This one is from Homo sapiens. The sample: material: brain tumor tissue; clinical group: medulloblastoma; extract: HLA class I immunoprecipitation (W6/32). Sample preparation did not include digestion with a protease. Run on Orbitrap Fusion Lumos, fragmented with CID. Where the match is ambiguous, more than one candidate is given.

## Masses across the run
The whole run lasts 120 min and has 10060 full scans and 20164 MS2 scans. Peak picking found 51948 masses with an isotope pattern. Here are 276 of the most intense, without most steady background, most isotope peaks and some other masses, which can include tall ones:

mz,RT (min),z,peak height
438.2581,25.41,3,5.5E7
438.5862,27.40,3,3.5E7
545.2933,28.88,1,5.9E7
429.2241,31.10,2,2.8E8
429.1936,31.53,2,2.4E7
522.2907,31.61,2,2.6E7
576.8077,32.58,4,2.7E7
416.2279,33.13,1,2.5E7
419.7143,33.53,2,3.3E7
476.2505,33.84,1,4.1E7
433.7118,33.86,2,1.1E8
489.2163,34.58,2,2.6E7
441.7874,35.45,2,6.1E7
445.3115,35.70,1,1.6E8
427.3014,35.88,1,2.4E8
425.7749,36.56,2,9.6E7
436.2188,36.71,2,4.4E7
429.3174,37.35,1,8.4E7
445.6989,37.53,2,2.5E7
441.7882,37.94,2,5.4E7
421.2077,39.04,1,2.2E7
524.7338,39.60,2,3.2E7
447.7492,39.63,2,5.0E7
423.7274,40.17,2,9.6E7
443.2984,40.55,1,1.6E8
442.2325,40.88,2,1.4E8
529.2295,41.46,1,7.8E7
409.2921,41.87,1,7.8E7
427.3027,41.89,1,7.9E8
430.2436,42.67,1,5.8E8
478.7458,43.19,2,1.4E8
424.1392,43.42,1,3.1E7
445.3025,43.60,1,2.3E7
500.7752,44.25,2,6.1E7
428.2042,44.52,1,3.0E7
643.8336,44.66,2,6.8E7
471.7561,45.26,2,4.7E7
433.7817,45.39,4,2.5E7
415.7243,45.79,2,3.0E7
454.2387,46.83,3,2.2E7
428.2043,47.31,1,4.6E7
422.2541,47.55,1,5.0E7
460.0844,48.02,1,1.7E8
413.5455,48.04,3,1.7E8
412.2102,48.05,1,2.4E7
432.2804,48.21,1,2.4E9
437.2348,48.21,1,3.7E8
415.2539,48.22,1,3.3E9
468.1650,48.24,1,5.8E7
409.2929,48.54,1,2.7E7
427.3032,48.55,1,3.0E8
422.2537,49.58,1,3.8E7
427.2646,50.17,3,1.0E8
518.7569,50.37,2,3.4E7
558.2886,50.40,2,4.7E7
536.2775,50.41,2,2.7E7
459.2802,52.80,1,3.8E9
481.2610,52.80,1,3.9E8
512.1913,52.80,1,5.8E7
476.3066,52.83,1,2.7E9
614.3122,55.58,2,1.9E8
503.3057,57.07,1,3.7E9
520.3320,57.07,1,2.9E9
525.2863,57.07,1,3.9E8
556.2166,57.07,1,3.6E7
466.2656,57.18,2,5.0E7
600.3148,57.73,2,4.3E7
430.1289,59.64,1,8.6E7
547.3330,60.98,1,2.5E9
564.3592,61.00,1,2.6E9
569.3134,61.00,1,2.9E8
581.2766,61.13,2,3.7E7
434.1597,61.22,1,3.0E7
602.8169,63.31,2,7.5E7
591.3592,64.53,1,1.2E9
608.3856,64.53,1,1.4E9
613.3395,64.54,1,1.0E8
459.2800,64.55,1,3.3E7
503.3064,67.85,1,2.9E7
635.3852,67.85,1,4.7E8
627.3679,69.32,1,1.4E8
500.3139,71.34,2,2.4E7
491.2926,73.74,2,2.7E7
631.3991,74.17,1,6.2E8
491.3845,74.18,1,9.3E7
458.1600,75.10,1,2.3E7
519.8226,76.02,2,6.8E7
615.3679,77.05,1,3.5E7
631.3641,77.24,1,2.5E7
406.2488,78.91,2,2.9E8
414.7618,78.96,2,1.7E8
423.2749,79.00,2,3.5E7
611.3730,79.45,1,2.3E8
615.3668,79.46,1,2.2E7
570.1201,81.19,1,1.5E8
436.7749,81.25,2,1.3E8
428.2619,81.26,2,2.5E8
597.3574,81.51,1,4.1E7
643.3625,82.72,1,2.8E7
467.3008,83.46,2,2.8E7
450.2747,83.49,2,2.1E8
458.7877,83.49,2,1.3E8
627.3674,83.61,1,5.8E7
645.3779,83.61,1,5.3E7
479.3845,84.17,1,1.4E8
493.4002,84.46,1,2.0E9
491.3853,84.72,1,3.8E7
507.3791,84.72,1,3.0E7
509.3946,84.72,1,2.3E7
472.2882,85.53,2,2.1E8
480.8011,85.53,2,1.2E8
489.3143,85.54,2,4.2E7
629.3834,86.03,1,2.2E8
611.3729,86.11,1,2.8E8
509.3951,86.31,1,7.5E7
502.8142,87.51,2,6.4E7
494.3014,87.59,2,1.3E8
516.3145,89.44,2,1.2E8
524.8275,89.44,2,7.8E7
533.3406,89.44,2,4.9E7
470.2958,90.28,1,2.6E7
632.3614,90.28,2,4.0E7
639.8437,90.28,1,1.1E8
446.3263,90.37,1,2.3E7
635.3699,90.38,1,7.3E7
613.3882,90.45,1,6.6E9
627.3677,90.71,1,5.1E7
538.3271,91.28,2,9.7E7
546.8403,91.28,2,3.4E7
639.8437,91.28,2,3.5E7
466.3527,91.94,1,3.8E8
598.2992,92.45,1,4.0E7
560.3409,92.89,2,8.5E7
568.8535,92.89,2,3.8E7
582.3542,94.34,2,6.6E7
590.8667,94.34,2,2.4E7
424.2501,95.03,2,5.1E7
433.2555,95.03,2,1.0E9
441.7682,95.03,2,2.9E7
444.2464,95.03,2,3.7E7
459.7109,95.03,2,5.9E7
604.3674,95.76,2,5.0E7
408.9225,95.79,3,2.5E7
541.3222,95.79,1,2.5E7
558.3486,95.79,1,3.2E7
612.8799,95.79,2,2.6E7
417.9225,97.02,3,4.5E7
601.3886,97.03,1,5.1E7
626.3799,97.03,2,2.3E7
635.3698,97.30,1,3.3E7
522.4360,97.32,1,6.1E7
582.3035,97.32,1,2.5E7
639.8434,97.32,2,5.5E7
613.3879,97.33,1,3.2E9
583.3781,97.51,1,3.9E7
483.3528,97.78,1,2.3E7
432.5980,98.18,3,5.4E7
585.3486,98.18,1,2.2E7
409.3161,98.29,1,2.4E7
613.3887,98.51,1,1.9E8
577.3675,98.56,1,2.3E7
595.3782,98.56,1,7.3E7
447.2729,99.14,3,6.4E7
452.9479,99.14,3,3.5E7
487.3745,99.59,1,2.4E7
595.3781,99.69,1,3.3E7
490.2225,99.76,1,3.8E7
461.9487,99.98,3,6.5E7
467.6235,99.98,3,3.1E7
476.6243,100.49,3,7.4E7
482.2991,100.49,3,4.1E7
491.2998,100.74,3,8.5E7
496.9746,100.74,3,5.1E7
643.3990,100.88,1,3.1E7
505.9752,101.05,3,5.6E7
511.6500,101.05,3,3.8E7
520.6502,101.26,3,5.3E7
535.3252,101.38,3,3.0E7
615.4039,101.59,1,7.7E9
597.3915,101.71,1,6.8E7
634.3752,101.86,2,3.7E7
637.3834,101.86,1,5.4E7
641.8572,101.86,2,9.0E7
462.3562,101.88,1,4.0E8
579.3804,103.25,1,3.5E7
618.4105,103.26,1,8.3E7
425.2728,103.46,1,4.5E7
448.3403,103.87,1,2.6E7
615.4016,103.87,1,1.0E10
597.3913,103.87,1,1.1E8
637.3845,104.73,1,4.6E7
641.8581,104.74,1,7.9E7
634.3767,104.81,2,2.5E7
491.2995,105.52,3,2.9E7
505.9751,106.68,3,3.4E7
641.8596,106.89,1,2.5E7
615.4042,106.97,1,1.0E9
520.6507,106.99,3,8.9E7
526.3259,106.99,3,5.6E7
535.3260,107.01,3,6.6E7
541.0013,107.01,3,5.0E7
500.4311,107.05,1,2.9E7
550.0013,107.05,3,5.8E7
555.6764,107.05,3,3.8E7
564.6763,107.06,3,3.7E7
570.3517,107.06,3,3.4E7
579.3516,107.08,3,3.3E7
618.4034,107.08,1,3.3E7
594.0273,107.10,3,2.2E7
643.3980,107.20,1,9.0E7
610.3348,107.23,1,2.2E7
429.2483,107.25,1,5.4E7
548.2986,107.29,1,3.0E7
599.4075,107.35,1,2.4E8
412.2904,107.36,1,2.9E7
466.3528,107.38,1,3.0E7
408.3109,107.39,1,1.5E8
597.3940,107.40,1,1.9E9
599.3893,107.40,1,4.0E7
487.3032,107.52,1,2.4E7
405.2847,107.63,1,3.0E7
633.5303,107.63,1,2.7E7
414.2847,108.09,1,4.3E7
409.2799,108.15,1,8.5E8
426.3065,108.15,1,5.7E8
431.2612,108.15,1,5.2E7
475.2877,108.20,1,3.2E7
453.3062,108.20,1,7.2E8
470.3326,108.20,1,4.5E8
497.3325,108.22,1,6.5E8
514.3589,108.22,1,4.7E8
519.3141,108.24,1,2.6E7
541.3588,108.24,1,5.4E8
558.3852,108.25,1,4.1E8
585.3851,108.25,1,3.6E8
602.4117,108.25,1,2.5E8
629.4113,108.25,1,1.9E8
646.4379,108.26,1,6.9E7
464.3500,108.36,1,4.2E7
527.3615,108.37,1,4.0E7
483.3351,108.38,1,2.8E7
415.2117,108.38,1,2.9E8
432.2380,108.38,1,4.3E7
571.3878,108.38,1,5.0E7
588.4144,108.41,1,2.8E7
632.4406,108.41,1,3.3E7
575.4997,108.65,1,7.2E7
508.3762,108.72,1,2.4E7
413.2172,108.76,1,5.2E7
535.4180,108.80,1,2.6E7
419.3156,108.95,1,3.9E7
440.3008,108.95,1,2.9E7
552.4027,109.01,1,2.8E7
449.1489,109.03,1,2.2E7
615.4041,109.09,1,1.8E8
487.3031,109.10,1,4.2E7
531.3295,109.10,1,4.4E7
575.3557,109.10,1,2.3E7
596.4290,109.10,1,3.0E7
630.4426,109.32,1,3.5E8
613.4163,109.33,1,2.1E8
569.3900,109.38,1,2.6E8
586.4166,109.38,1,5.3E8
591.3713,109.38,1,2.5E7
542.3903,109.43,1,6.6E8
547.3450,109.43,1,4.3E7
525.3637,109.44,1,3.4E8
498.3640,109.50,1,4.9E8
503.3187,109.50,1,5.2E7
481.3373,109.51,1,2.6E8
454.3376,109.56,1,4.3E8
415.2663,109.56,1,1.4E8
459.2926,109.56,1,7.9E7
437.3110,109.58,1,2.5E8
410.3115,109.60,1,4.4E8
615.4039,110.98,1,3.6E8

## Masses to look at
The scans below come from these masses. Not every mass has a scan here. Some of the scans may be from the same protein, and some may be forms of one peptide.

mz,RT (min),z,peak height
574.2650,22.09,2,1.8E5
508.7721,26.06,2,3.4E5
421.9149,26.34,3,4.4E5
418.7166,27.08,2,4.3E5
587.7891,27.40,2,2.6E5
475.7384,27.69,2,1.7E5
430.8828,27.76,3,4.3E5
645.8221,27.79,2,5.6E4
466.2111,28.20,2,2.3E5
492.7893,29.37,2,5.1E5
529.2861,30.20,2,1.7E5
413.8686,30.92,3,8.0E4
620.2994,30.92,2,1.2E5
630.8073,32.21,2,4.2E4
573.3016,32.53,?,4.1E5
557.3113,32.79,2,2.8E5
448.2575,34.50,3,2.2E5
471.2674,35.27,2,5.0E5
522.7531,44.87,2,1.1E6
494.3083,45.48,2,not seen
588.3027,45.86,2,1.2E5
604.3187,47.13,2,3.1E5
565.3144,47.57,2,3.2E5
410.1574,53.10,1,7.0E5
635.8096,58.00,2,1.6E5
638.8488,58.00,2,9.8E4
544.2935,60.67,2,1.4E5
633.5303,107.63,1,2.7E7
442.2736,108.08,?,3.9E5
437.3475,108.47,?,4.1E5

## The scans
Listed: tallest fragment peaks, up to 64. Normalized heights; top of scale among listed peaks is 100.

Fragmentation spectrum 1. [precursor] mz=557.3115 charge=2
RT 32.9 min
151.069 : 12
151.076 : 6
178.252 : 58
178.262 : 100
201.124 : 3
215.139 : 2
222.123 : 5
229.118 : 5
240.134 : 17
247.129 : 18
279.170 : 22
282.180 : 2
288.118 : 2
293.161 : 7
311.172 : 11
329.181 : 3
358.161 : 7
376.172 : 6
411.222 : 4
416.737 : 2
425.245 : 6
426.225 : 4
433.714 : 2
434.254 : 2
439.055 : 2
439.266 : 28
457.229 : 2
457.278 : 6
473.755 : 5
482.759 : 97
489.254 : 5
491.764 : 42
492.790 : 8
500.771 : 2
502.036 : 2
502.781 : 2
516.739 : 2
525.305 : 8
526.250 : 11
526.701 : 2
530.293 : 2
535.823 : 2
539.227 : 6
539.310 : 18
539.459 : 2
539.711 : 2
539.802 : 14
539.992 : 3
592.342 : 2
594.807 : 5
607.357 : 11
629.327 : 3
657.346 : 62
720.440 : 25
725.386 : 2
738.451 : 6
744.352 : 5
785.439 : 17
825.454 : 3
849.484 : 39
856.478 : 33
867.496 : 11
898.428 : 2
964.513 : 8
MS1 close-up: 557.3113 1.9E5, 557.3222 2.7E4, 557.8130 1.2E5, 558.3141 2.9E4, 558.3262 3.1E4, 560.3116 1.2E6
Match: EKAKPALEDL 0.99
Protein: Apolipoprotein A-I (APOA1, P02647)
Annotated peaks:
482.76 b9-H2O++
657.35 y6
491.76 b9++
849.48 b8-H2O
856.48 y8
439.27 b4-H2O
720.44 b7-H2O
247.13 y2
240.13 b2-H2O
785.44 y7
526.25 internal PALED
311.17 b3-H2O
607.36 b6-H2O
867.50 b8
964.51 b9-H2O
492.79 y9++
358.16 y3-H2O
425.25 b8-H2O++
457.28 b4
738.45 b7
376.17 y3
229.12 y2-H2O
489.25 y4
411.22 internal PALE
329.18 b3
282.18 internal PAL
434.25 b8++

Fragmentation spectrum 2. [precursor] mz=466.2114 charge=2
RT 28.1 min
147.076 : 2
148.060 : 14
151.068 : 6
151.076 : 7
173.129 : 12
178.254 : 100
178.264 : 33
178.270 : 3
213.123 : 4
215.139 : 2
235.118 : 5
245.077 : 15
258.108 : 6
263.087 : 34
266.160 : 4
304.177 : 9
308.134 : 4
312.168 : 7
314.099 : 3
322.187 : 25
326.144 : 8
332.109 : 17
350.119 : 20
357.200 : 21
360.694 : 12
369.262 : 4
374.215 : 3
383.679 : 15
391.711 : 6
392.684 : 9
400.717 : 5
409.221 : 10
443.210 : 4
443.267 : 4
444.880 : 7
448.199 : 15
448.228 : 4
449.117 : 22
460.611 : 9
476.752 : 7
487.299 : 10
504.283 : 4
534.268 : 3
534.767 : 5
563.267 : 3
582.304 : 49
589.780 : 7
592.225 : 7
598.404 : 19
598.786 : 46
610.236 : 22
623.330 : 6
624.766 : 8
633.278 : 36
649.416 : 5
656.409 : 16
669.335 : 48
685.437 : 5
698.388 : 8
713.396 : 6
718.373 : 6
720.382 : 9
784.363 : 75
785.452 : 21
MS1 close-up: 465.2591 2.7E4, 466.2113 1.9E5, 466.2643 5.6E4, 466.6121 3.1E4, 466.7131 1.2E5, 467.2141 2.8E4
Match: HLAPYSDE 0.95
Protein: Apolipoprotein A-I (APOA1, P02647)
Annotated peaks:
784.36 b7
582.30 b5
669.34 b6
263.09 y2
322.19 b3
610.24 y5
350.12 y3
332.11 y3-H2O
245.08 y2-H2O
383.68 b7-H2O++
148.06 y1
392.68 b7++
304.18 b3-H2O
592.23 y5-H2O

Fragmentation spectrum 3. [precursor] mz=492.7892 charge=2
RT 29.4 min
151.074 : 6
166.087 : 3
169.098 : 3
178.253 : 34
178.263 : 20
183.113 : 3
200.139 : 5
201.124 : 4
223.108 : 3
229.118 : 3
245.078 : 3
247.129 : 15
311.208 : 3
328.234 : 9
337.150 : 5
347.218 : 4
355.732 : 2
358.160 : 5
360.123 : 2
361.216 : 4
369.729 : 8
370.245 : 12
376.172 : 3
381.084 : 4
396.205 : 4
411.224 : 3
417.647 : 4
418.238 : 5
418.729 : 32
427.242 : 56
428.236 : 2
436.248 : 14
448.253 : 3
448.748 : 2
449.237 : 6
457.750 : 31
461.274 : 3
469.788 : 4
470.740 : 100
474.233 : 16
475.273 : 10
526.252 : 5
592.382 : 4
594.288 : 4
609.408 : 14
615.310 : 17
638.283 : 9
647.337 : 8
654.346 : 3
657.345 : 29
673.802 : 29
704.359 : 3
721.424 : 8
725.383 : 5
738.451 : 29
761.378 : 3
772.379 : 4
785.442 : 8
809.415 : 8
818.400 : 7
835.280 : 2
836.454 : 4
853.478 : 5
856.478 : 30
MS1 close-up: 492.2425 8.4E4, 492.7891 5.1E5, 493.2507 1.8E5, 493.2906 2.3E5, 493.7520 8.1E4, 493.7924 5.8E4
Against scan 1, the neutral mass is about 129.04 Da lighter. The peaks in common include scan 1's y2, y3, y6, y7 and y8. Shifted by that mass, divided by the ion's charge: scan 1's b3 to 200.14 (b2 here), b4 to 328.23 (b3 here), b7 to 609.41 (b6 here), b8 to 738.45 (b7 here), b8++ to 369.73 (b7++ here).
Match: KAKPALEDL 0.99
Protein: Apolipoprotein A-I (APOA1, P02647)
Annotated peaks:
427.24 b8++
418.73 b8-NH3++
856.48 y8
657.35 y6
738.45 b7
247.13 y2
609.41 b6
328.23 b3
785.44 y7
721.42 b7-NH3
369.73 b7++
418.24 b8-H2O++
526.25 internal PALED
358.16 y3-H2O
200.14 b2
853.48 b8
361.22 b7-NH3++
592.38 b6-NH3
836.45 b8-NH3
411.22 internal PALE
229.12 y2-H2O
245.08 internal ED
311.21 b3-NH3
183.11 b2-NH3
376.17 y3
169.10 internal PA

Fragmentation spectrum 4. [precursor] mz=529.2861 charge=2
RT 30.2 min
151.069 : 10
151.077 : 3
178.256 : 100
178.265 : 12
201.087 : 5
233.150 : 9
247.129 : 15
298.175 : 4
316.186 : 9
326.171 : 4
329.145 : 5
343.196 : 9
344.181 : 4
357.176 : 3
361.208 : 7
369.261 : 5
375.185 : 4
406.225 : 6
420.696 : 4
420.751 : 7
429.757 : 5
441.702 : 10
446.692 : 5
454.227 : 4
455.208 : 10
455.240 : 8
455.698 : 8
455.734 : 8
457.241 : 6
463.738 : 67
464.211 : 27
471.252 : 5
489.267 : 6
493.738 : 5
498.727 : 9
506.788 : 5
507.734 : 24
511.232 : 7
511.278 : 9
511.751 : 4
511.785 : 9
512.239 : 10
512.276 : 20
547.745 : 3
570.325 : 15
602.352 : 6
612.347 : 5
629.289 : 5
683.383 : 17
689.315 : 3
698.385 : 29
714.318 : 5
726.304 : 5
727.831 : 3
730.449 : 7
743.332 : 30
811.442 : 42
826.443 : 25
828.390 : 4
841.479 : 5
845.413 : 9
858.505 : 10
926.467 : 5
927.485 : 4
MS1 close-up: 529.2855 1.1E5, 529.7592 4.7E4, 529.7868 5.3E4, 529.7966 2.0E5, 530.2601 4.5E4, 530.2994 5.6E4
Match: LVRQDAQDL 0.99
Protein: Annexin A4 (ANXA4, P09525)
Annotated peaks:
463.74 b8++
811.44 b7
683.38 b6
247.13 y2
845.41 y7
406.23 b7++
612.35 b5
369.26 b3
926.47 b8
828.39 y7-NH3
375.19 y3
357.18 y3-H2O
689.32 y6
Probably co-isolated: AEQKLQQTL, charge 2, m/z 529.80; its peaks: b2 201.09, y2 233.15, b3 329.15, y3 361.21, b4 457.24, y4 489.27, b5 570.33, y5 602.35, b6 698.39, y6 730.45, b7 826.44, y7 858.51, b8 927.49

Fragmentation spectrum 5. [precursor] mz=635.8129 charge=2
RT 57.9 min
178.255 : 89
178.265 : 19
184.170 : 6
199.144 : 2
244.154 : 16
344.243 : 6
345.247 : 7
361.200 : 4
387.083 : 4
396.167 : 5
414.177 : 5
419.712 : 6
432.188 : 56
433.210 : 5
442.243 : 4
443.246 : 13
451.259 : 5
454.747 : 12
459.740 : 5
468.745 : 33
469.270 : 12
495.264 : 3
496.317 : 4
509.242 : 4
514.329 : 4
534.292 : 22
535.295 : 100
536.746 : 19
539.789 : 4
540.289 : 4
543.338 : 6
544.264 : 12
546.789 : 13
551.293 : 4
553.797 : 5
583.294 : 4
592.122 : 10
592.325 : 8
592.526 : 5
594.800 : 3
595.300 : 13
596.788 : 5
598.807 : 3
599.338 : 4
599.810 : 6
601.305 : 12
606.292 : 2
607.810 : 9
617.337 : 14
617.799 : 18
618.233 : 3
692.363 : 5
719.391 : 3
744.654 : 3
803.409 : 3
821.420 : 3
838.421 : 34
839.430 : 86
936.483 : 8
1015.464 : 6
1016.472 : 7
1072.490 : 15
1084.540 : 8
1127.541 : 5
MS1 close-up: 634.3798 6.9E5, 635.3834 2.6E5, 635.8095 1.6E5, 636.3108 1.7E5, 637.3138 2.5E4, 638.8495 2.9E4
Match: no confident match

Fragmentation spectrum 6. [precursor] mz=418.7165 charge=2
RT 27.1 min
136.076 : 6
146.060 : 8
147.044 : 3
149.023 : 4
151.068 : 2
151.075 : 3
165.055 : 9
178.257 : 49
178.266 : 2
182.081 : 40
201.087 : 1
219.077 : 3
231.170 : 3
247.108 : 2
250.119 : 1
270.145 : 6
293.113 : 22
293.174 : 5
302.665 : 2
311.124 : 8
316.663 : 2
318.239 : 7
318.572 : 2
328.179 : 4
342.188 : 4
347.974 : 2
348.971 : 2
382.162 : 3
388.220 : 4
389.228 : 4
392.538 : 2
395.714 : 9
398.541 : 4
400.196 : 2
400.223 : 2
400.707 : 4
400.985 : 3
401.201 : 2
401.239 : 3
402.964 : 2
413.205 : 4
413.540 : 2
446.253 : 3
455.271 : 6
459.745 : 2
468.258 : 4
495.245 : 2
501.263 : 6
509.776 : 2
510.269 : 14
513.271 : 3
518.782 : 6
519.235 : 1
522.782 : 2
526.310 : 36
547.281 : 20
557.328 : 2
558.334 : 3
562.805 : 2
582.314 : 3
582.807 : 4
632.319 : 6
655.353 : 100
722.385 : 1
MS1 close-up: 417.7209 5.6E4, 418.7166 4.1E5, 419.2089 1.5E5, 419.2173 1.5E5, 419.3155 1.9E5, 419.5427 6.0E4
Match: GGARLAEY 0.99
Protein: Apolipoprotein A-I (APOA1, P02647)
Annotated peaks:
655.35 b7
182.08 y1
526.31 b6
293.11 y2-H2O
311.12 y2
136.08 imm Y
455.27 b5
328.18 b7++
342.19 b4
382.16 y3
495.25 y4
722.39 y6
201.09 internal AE

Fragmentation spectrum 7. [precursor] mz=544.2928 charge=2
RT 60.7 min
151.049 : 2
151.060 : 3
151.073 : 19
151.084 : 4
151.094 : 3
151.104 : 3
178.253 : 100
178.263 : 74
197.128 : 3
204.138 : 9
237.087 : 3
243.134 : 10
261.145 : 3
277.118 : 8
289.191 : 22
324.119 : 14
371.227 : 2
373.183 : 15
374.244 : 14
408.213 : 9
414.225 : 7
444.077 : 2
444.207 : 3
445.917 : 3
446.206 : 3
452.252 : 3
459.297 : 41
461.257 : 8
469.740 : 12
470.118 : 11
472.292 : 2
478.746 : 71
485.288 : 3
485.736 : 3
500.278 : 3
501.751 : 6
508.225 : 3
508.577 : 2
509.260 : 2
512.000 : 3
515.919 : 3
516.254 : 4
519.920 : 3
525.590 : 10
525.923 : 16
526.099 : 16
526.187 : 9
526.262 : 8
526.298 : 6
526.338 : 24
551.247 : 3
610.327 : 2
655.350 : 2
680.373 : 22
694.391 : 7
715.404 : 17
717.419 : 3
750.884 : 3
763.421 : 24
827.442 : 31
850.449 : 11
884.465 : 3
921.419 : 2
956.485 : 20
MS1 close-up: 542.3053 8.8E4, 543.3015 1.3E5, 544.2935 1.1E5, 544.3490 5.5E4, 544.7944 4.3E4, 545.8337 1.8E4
Match: SERPPIFEI 0.90
Protein: Prolow-density lipoprotein receptor-related protein 1 (LRP1, Q07954)
Annotated peaks:
478.75 b8++
827.44 b7
680.37 b6
956.49 b8
715.40 y6
373.18 b3
469.74 b8-H2O++
243.13 y2-H2O
408.21 y3
414.23 b7++
261.15 y2

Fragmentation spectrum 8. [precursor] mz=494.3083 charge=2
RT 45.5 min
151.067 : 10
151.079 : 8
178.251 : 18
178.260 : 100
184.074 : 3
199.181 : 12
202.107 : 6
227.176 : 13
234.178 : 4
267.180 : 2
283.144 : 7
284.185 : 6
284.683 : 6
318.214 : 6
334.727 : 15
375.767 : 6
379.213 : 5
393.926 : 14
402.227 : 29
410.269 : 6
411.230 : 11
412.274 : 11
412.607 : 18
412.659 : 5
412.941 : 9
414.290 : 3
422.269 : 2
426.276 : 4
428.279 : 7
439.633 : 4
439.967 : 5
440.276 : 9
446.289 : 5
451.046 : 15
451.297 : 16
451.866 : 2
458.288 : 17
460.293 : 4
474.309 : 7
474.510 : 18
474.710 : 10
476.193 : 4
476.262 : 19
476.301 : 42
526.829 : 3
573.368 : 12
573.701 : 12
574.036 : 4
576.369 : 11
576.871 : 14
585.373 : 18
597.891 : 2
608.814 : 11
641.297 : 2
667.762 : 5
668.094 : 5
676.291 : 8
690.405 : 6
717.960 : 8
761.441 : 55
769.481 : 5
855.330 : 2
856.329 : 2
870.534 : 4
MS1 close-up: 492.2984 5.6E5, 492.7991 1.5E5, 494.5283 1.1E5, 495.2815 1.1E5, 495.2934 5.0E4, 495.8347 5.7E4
Match: ILAEKTITV 0.90
Protein: Transmembrane protein 132C (TMEM132C, Q8N3T6) (or a close relative)
Annotated peaks:
761.44 y7
227.18 b2
199.18 a2
690.41 y6
769.48 b7
870.53 b8

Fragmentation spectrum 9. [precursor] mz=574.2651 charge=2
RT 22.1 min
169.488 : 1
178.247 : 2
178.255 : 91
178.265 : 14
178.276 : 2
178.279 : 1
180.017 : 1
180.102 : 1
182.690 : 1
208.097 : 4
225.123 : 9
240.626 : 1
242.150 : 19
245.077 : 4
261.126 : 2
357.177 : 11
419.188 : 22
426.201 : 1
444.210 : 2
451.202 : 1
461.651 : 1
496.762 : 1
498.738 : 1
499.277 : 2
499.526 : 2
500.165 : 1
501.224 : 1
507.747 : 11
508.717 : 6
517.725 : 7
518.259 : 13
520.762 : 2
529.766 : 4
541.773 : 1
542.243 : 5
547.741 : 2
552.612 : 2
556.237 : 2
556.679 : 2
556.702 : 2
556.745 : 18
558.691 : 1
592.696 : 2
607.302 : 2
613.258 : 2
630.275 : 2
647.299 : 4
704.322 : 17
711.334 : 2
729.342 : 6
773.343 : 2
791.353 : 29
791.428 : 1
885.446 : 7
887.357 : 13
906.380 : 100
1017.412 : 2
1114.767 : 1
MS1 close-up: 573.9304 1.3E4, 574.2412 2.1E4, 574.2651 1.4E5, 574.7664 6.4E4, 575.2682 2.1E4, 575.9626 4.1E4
Match: LQDSGEVRED 0.99
Protein: Eukaryotic translation initiation factor 5A-1 (EIF5A, P63241)
Annotated peaks:
906.38 y8
791.35 y7
419.19 y3
242.15 b2
704.32 y6
518.26 y4
507.75 b9++
357.18 b3
225.12 b2-NH3
517.73 y9++
885.45 b8
508.72 y9-H2O++
729.34 b7
647.30 y5
245.08 y2-H2O
444.21 b4
1017.41 y9-NH3
630.28 b6
773.34 y7-H2O
711.33 b7-H2O
426.20 b4-H2O
498.74 b9-H2O++

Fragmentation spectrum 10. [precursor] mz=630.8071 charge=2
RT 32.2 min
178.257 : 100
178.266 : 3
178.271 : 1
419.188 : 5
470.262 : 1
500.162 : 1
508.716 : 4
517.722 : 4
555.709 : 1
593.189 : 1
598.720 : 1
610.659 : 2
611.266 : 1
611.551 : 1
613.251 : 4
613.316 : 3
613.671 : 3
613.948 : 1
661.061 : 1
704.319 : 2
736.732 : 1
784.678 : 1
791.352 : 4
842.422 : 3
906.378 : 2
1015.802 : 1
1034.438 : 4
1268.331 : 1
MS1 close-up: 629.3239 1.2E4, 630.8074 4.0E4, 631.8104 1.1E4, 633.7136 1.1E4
Relative to scan 9, the neutral mass is about 113.08 Da heavier. The peaks in common include scan 9's y3, y6, y7, y8 and y9++. Moved by the same mass: scan 9's b3 to 470.26 (b4 here), b7 to 842.42 (b8 here).
Match: LLQDSGEVRED 0.99
Protein: Eukaryotic translation initiation factor 5A-1 (EIF5A, P63241)
Annotated peaks:
419.19 y3
508.72 y9-H2O++
517.72 y9++
791.35 y7
1034.44 y9
842.42 b8
704.32 y6
906.38 y8
470.26 b4

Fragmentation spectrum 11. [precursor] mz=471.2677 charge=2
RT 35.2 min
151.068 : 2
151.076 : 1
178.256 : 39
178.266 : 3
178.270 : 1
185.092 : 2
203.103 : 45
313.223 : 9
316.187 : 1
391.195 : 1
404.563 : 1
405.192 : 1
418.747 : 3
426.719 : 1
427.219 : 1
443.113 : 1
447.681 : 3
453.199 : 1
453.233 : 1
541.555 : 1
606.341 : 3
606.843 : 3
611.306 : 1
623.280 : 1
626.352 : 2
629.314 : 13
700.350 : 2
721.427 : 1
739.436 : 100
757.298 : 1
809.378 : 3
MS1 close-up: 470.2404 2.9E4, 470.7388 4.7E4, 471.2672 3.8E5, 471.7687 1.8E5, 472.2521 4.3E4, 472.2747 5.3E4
Match: KIAPESIPS 0.98
Protein: Surfactant protein C (SFTPC, P11686)
Annotated peaks:
739.44 b7
203.10 y2
629.31 y6
313.22 b3
418.75 b8++
185.09 y2-H2O
700.35 y7
626.35 b6
316.19 y3
427.22 internal PESI
721.43 b7-H2O
611.31 y6-H2O

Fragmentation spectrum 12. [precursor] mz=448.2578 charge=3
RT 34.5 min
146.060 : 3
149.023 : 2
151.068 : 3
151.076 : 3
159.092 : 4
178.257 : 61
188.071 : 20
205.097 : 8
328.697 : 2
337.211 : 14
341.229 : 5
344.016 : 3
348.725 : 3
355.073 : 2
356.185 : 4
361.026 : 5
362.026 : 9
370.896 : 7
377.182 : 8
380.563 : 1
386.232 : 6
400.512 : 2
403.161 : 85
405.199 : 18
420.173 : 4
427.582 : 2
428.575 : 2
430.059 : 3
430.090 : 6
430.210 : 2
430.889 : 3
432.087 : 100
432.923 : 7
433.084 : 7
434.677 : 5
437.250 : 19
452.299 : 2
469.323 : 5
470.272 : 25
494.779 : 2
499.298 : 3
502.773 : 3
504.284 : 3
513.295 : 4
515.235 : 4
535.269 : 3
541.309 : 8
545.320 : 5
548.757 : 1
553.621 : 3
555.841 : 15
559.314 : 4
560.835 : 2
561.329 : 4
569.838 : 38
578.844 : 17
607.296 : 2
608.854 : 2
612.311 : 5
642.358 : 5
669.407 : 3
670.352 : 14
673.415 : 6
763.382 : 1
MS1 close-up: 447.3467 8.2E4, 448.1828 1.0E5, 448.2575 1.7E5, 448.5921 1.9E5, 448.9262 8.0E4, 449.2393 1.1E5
Match: RALEAEKRALW 0.99
Protein: Protein scribble homolog (SCRIB, Q14160)
Annotated peaks:
569.84 b10++
470.27 b4
437.25 y7++
337.21 y5++
670.35 b6
541.31 b5
205.10 y1
673.42 y5
545.32 y4
341.23 b3
642.36 a6
469.32 internal KRAL
513.30 b9++
159.09 imm W
561.33 b10-NH3++
560.84 b10-H2O++
328.70 y5-NH3++

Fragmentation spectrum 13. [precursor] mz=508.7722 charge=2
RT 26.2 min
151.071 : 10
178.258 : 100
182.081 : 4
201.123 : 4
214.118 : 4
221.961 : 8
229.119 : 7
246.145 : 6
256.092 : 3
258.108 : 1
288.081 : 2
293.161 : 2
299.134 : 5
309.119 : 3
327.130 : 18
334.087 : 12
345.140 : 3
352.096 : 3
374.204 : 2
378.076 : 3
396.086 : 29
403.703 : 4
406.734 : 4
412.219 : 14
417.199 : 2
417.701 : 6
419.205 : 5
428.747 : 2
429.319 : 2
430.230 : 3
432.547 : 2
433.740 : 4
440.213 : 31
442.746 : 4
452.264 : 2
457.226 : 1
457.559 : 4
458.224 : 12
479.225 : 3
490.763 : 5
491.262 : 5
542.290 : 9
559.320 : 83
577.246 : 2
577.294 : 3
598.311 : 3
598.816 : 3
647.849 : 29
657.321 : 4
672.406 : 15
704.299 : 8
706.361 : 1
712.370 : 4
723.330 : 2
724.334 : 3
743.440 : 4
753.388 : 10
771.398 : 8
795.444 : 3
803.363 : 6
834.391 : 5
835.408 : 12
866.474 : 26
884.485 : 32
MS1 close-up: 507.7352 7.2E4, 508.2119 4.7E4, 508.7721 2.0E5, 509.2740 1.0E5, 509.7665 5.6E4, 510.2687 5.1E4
Match: EGSALGKQLN 0.99
Protein: Apolipoprotein A-I (APOA1, P02647)
Annotated peaks:
559.32 y5
884.49 b9
440.21 b5-H2O
866.47 b9-H2O
327.13 b4-H2O
672.41 y6
458.22 b5
753.39 b8-H2O
542.29 y5-NH3
771.40 b8
229.12 y2-NH3
246.15 y2
442.75 b9++
743.44 y7
433.74 b9-H2O++
406.73 y8-H2O++
345.14 b4
256.09 b3-H2O
430.23 a5
374.20 y3

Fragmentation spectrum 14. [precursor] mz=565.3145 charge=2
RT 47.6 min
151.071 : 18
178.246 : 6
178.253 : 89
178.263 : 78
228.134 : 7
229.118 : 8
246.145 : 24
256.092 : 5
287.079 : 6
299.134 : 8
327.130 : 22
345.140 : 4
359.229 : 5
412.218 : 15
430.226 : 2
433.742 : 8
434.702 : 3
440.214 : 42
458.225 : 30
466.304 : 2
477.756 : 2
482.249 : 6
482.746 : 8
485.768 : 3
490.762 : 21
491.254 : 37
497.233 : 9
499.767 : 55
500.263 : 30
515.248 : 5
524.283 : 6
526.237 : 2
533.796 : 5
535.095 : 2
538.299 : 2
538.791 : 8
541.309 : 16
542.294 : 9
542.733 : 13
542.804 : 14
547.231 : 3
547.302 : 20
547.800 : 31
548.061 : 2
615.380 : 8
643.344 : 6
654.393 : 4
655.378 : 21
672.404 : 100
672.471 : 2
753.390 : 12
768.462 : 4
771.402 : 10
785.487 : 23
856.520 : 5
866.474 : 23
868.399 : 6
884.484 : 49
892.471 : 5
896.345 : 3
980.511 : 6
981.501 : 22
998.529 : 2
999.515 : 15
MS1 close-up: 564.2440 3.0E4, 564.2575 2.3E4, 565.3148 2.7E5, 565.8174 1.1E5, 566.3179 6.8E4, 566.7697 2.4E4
Compared with scan 13, this peptide measures about 113.08 Da heavier. The peaks in common include that scan's b4, b5, b8 and b9. Moved by the same mass: scan 13's y2 to 359.23 (y3 here), y5 to 672.40 (y6 here), y6 to 785.49 (y7 here), y7 to 856.52 (y8 here).
Match: EGSALGKQLNL 0.99
Protein: Apolipoprotein A-I (APOA1, P02647)
Annotated peaks:
672.40 y6
499.77 b10++
884.48 b9
440.21 b5-H2O
491.25 b10-NH3++
458.23 b5
246.15 y2
866.47 b9-H2O
785.49 y7
327.13 b4-H2O
981.50 b10-NH3
655.38 y6-NH3
490.76 b10-H2O++
753.39 b8-H2O
771.40 b8
497.23 b6-H2O
615.38 y5
433.74 b9-H2O++
229.12 y2-NH3
228.13 y2-H2O
980.51 b10-H2O
643.34 b7
856.52 y8
256.09 b3-H2O
515.25 b6
359.23 y3
768.46 y7-NH3
345.14 b4
430.23 a5
998.53 b10

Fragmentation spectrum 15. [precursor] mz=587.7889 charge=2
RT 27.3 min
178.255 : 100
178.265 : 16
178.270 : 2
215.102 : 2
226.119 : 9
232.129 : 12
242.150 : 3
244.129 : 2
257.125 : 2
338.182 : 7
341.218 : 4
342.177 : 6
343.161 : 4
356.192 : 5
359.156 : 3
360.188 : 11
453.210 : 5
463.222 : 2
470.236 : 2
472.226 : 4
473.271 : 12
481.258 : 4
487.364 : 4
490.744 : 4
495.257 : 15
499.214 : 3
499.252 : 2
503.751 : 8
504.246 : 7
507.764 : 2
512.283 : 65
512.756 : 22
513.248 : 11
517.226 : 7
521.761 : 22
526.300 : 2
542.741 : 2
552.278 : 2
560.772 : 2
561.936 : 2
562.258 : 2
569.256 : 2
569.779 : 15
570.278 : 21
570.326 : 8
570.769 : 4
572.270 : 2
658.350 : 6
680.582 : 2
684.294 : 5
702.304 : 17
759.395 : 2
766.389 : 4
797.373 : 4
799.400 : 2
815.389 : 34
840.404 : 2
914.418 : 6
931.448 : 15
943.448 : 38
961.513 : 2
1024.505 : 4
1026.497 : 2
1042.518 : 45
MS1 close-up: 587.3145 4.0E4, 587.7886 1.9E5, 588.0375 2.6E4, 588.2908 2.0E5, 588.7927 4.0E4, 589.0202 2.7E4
Match: DKDGTGQIQVN 0.99
Protein: Calpain small subunit 1 (CAPNS1, P04632)
Annotated peaks:
1042.52 b10
943.45 b9
815.39 b8
512.76 b10-H2O++
521.76 b10++
702.30 b7
931.45 y9
232.13 y2
473.27 y4
513.25 b10-NH3++
360.19 y3
226.12 b2-H2O
517.23 b5
914.42 y9-NH3
342.18 y3-H2O
658.35 y6
684.29 b7-H2O
343.16 y3-NH3
797.37 b8-H2O
472.23 b9++
341.22 internal IQV
1024.51 b10-H2O
242.15 internal QI
359.16 b3
499.21 b5-H2O
244.13 b2
215.10 y2-NH3
463.22 b9-H2O++
759.40 y7
799.40 y8-NH3

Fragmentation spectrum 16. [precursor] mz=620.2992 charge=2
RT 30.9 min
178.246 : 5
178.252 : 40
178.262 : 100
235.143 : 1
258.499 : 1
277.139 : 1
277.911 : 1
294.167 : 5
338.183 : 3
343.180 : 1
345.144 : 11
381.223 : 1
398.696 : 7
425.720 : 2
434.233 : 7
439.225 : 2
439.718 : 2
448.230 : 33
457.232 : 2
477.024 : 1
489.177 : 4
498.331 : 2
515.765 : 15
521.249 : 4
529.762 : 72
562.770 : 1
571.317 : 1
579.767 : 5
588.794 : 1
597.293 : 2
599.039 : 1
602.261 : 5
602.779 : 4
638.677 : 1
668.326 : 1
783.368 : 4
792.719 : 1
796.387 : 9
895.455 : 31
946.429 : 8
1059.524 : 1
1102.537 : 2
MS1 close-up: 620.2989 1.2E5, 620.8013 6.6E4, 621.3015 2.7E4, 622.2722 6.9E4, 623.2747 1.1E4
Match: HRYPNQVYY 0.99
Protein: Major prion protein (PRNP, P04156)
Annotated peaks:
529.76 b8++
448.23 b7++
895.46 b7
345.14 y2
796.39 b6
946.43 y7
398.70 b6++
294.17 b2
783.37 y6
521.25 b8-NH3++
439.72 b7-NH3++
1102.54 y8
457.23 b3
668.33 b5
277.14 b2-NH3

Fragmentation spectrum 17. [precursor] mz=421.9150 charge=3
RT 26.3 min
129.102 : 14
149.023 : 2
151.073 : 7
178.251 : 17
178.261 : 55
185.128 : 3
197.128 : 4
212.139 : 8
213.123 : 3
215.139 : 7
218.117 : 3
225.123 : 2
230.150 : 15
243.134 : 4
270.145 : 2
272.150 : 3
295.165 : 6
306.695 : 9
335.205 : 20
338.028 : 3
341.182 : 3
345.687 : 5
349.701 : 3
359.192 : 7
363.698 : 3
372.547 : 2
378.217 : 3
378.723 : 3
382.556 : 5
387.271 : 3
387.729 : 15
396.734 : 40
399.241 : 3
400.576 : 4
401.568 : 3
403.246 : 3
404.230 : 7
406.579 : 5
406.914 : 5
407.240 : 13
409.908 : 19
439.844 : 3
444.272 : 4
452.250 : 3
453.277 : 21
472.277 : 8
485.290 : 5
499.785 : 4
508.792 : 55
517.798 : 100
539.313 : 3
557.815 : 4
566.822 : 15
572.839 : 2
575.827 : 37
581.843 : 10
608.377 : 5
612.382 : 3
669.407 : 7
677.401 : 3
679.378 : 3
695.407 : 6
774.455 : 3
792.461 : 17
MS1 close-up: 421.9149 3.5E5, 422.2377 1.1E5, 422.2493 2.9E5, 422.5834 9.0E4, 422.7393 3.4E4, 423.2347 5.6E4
Match: TKELPSGKKYL 0.99
Protein: Peroxiredoxin-6 (PRDX6, P30041)
Annotated peaks:
517.80 y9++
508.79 y9-H2O++
396.73 y7++
453.28 y8++
792.46 y7
566.82 b10++
230.15 b2
387.73 y7-H2O++
581.84 y10++
472.28 b4
212.14 b2-H2O
359.19 b3
215.14 internal EL-CO
295.17 y2
695.41 y6
485.29 b9++
608.38 y5
557.82 b10-H2O++
444.27 y8-H2O++
243.13 internal EL
341.18 b3-H2O
213.12 b2-NH3
774.46 y7-H2O
677.40 y6-H2O
572.84 y10-H2O++
225.12 internal EL-H2O

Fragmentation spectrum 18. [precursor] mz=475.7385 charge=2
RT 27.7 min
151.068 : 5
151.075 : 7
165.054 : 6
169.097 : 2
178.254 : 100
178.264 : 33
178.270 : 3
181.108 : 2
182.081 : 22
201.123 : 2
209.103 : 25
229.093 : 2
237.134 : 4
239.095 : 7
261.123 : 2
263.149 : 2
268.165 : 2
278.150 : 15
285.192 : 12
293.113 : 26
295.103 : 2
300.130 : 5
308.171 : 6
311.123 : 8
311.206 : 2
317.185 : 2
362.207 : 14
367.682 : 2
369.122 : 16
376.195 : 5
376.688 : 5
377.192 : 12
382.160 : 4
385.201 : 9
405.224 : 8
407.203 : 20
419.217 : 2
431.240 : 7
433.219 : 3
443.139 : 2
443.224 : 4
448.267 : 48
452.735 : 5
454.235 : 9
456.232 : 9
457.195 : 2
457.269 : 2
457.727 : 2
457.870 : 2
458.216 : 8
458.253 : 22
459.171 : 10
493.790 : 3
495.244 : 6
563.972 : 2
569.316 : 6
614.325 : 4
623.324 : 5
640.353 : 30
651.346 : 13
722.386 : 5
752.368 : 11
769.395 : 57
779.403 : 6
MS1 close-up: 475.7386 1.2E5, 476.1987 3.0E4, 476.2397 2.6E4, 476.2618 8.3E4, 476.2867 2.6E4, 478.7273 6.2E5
Against scan 6, the neutral mass is about 114.04 Da heavier. Recurring here: that scan's y1, y2, y3, y4 and y6. Shifted by that mass, divided by the ion's charge: scan 6's b4 to 456.23 (b5 here), b5 to 569.32 (b6 here), b6 to 640.35 (b7 here), b7 to 769.40 (b8 here), b7++ to 385.20 (b8++ here).
Match: NGGARLAEY 0.99
Protein: Apolipoprotein A-I (APOA1, P02647)
Annotated peaks:
769.40 b8
640.35 b7
293.11 y2-H2O
182.08 y1
651.35 y5
752.37 b8-NH3
456.23 b5
385.20 b8++
311.12 y2
495.24 y4
569.32 b6
779.40 y7
376.20 b8-H2O++
623.32 b7-NH3
300.13 b4
722.39 y6
376.69 b8-NH3++
382.16 y3
229.09 b3

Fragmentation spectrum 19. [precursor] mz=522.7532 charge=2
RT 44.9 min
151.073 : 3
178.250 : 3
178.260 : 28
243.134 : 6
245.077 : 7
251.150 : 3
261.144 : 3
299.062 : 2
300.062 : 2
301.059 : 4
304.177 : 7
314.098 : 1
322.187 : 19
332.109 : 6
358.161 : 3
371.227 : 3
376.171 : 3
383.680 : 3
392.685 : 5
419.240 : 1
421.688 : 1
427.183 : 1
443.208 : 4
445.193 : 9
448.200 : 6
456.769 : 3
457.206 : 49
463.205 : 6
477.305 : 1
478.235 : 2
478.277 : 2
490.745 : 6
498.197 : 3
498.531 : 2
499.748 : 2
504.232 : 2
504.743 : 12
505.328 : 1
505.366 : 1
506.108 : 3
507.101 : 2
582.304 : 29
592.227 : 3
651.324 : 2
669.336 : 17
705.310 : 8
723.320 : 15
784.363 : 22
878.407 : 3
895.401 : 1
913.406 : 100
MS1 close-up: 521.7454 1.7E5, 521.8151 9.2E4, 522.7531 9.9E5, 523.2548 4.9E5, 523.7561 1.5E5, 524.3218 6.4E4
Against scan 2, this peptide measures about 113.08 Da heavier. Shared peaks include that scan's b3, b5, b6, b7 and b7++. Moved by the same mass: scan 2's y1 to 261.14 (y2 here), y2 to 376.17 (y3 here), y3 to 463.21 (y4 here), y5 to 723.32 (y6 here).
Match: HLAPYSDEL 0.99
Protein: Apolipoprotein A-I (APOA1, P02647)
Annotated peaks:
913.41 b8
457.21 b8++
582.30 b5
784.36 b7
322.19 b3
669.34 b6
723.32 y6
445.19 y4-H2O
705.31 y6-H2O
304.18 b3-H2O
245.08 internal DE
448.20 b8-H2O++
463.21 y4
332.11 internal SDE
243.13 y2-H2O
392.69 b7++
261.14 y2
376.17 y3
383.68 b7-H2O++
592.23 internal PYSDE
251.15 b2
358.16 y3-H2O
651.32 b6-H2O
419.24 b4
314.10 internal SDE-H2O
895.40 b8-H2O

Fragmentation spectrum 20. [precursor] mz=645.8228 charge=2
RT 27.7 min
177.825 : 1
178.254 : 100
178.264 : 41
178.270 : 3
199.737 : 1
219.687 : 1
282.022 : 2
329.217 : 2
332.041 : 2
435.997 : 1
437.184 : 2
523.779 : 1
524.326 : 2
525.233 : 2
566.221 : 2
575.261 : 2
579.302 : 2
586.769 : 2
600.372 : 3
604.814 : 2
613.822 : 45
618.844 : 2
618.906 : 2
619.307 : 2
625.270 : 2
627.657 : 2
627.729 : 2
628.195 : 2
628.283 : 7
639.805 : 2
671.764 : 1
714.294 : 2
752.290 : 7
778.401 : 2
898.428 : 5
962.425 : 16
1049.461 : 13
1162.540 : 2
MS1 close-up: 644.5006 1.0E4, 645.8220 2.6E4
Match: KLSPLGEEM[+15.9949]RD 0.99
Protein: Apolipoprotein A-I (APOA1, P02647)
Annotated peaks:
613.82 parent-CH4SO++
962.43 y8
1049.46 y9
752.29 y6
898.43 y8-CH4SO
566.22 y4
1162.54 y10
579.30 b10++
329.22 b3
525.23 y9++
437.18 y3

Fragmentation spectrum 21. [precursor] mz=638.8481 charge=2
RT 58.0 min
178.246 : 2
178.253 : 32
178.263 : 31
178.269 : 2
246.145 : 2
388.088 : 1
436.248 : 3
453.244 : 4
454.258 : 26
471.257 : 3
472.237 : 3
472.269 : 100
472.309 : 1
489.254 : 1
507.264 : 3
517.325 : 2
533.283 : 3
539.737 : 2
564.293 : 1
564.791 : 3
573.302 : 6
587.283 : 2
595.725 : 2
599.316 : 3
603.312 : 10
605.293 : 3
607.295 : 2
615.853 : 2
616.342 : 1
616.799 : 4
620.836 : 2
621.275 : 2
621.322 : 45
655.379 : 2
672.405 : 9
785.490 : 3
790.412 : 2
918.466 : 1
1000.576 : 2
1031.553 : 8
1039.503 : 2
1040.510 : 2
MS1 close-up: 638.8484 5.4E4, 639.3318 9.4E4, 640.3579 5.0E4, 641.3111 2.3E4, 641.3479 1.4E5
Against scan 14, the neutral mass is about 147.07 Da heavier. Shared peaks include scan 14's y2, y6 and y7. Moved by the same mass, divided by the ion's charge: scan 14's b5 to 605.29 (b6 here), b7 to 790.41 (b8 here), b8 to 918.47 (b9 here), b9 to 1031.55 (b10 here), b10++ to 573.30 (b11++ here).
Match: FEGSALGKQLNL 0.90
Protein: Apolipoprotein A-I (APOA1, P02647)
Annotated peaks:
672.41 y6
1031.55 b10
573.30 b11++
785.49 y7
605.29 b6
564.79 b11-NH3++
587.28 b6-H2O
246.15 y2
790.41 b8
655.38 y6-NH3
1000.58 y10
564.29 b11-H2O++
918.47 b9

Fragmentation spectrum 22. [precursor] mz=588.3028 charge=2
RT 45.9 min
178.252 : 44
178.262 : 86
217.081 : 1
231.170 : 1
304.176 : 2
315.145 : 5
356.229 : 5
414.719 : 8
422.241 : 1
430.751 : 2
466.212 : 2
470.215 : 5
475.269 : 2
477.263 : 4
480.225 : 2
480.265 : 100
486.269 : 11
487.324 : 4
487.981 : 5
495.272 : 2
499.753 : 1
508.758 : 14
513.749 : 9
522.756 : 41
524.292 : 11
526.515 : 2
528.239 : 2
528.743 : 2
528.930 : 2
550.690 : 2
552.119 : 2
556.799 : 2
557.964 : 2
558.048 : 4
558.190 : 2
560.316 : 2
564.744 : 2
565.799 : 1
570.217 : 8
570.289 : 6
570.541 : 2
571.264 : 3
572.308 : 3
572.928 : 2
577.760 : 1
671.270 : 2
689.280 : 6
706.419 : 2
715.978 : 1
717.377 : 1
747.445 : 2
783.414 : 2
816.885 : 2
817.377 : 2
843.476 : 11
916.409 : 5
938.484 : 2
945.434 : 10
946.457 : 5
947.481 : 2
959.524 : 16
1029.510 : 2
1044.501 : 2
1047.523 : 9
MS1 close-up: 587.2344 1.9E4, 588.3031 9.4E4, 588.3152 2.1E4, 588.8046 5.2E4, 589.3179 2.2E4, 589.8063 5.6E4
Match: SEPDM[+15.9949]IKQVL 0.99
Protein: Thromboxane-A synthase (TBXAS1, P24557)
Annotated peaks:
480.27 y8++
522.76 b9++
959.52 y8
945.43 b8
513.75 b9-H2O++
689.28 b6
356.23 internal KQV
487.32 y4
817.38 b7
558.19 b5-H2O
671.27 b6-H2O
1044.50 b9
747.45 y6
217.08 b2
231.17 y2
Probably co-isolated: KTYSLLHQW, charge 2, m/z 588.32; its peaks: y3 470.22, y6 783.41, b7 843.48, y8 1047.52

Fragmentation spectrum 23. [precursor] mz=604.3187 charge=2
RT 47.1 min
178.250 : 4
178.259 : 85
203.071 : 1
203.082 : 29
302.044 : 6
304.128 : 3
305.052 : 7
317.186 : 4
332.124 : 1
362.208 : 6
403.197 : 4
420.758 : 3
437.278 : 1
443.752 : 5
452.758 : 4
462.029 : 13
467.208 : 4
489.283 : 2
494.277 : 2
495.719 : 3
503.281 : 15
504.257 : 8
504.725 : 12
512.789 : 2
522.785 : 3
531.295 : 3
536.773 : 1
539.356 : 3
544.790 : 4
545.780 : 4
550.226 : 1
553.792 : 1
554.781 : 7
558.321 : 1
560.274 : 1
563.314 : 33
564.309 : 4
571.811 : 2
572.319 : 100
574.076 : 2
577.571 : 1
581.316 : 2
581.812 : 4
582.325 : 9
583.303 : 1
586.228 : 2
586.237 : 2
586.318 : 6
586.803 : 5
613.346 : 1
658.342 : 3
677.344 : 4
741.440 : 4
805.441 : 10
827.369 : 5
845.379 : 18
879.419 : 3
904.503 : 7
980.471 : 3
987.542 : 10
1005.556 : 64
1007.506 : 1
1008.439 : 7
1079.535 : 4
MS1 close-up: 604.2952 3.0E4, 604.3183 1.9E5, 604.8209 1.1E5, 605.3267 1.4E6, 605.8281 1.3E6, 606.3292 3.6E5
Match: not identified

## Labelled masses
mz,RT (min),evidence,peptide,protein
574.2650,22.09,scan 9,LQDSGEVRED,EIF5A
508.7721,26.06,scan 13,EGSALGKQLN,APOA1
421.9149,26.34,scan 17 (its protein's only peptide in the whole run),TKELPSGKKYL,PRDX6 (rests on one peptide)
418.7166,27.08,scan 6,GGARLAEY,APOA1
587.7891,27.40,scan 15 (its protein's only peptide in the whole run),DKDGTGQIQVN,CAPNS1 (rests on one peptide)
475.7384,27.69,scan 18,NGGARLAEY,APOA1
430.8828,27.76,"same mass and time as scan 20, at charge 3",KLSPLGEEM[+15.9949]RD,APOA1
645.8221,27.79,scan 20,KLSPLGEEM[+15.9949]RD,APOA1
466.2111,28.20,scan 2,HLAPYSDE,APOA1
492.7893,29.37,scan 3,KAKPALEDL,APOA1
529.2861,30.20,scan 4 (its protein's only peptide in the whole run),LVRQDAQDL,ANXA4 (rests on one peptide)
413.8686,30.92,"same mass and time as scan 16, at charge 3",HRYPNQVYY,PRNP
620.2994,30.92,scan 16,HRYPNQVYY,PRNP
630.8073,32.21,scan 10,LLQDSGEVRED,EIF5A
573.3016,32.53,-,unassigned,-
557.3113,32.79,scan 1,EKAKPALEDL,APOA1
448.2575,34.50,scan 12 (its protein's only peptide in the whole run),RALEAEKRALW,SCRIB (rests on one peptide)
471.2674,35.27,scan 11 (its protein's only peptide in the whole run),KIAPESIPS,SFTPC (rests on one peptide)
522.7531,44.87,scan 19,HLAPYSDEL,APOA1
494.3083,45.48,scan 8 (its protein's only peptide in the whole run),ILAEKTITV,TMEM132C (or a close relative) (rests on one peptide)
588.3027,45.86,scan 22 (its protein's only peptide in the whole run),SEPDM[+15.9949]IKQVL,TBXAS1 (rests on one peptide)
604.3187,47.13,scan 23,unassigned,-
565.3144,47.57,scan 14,EGSALGKQLNL,APOA1
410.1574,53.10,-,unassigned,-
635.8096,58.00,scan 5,unassigned,-
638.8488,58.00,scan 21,FEGSALGKQLNL,APOA1
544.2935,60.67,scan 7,SERPPIFEI,LRP1
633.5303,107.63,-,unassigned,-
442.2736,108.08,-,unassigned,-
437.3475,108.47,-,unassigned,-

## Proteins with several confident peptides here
- Scans 1, 2, 3, 6, 13, 14, 18, 19, 20 and 21: 10 peptides of Apolipoprotein A-I (APOA1, P02647). These scans cover residues 57-68, 164-174, 186-194, 208-216 and 229-238 of its 267 residues.
- Scans 9 and 10: 2 peptides of Eukaryotic translation initiation factor 5A-1 (EIF5A, P63241). These scans cover residues 101-111 of its 154 residues.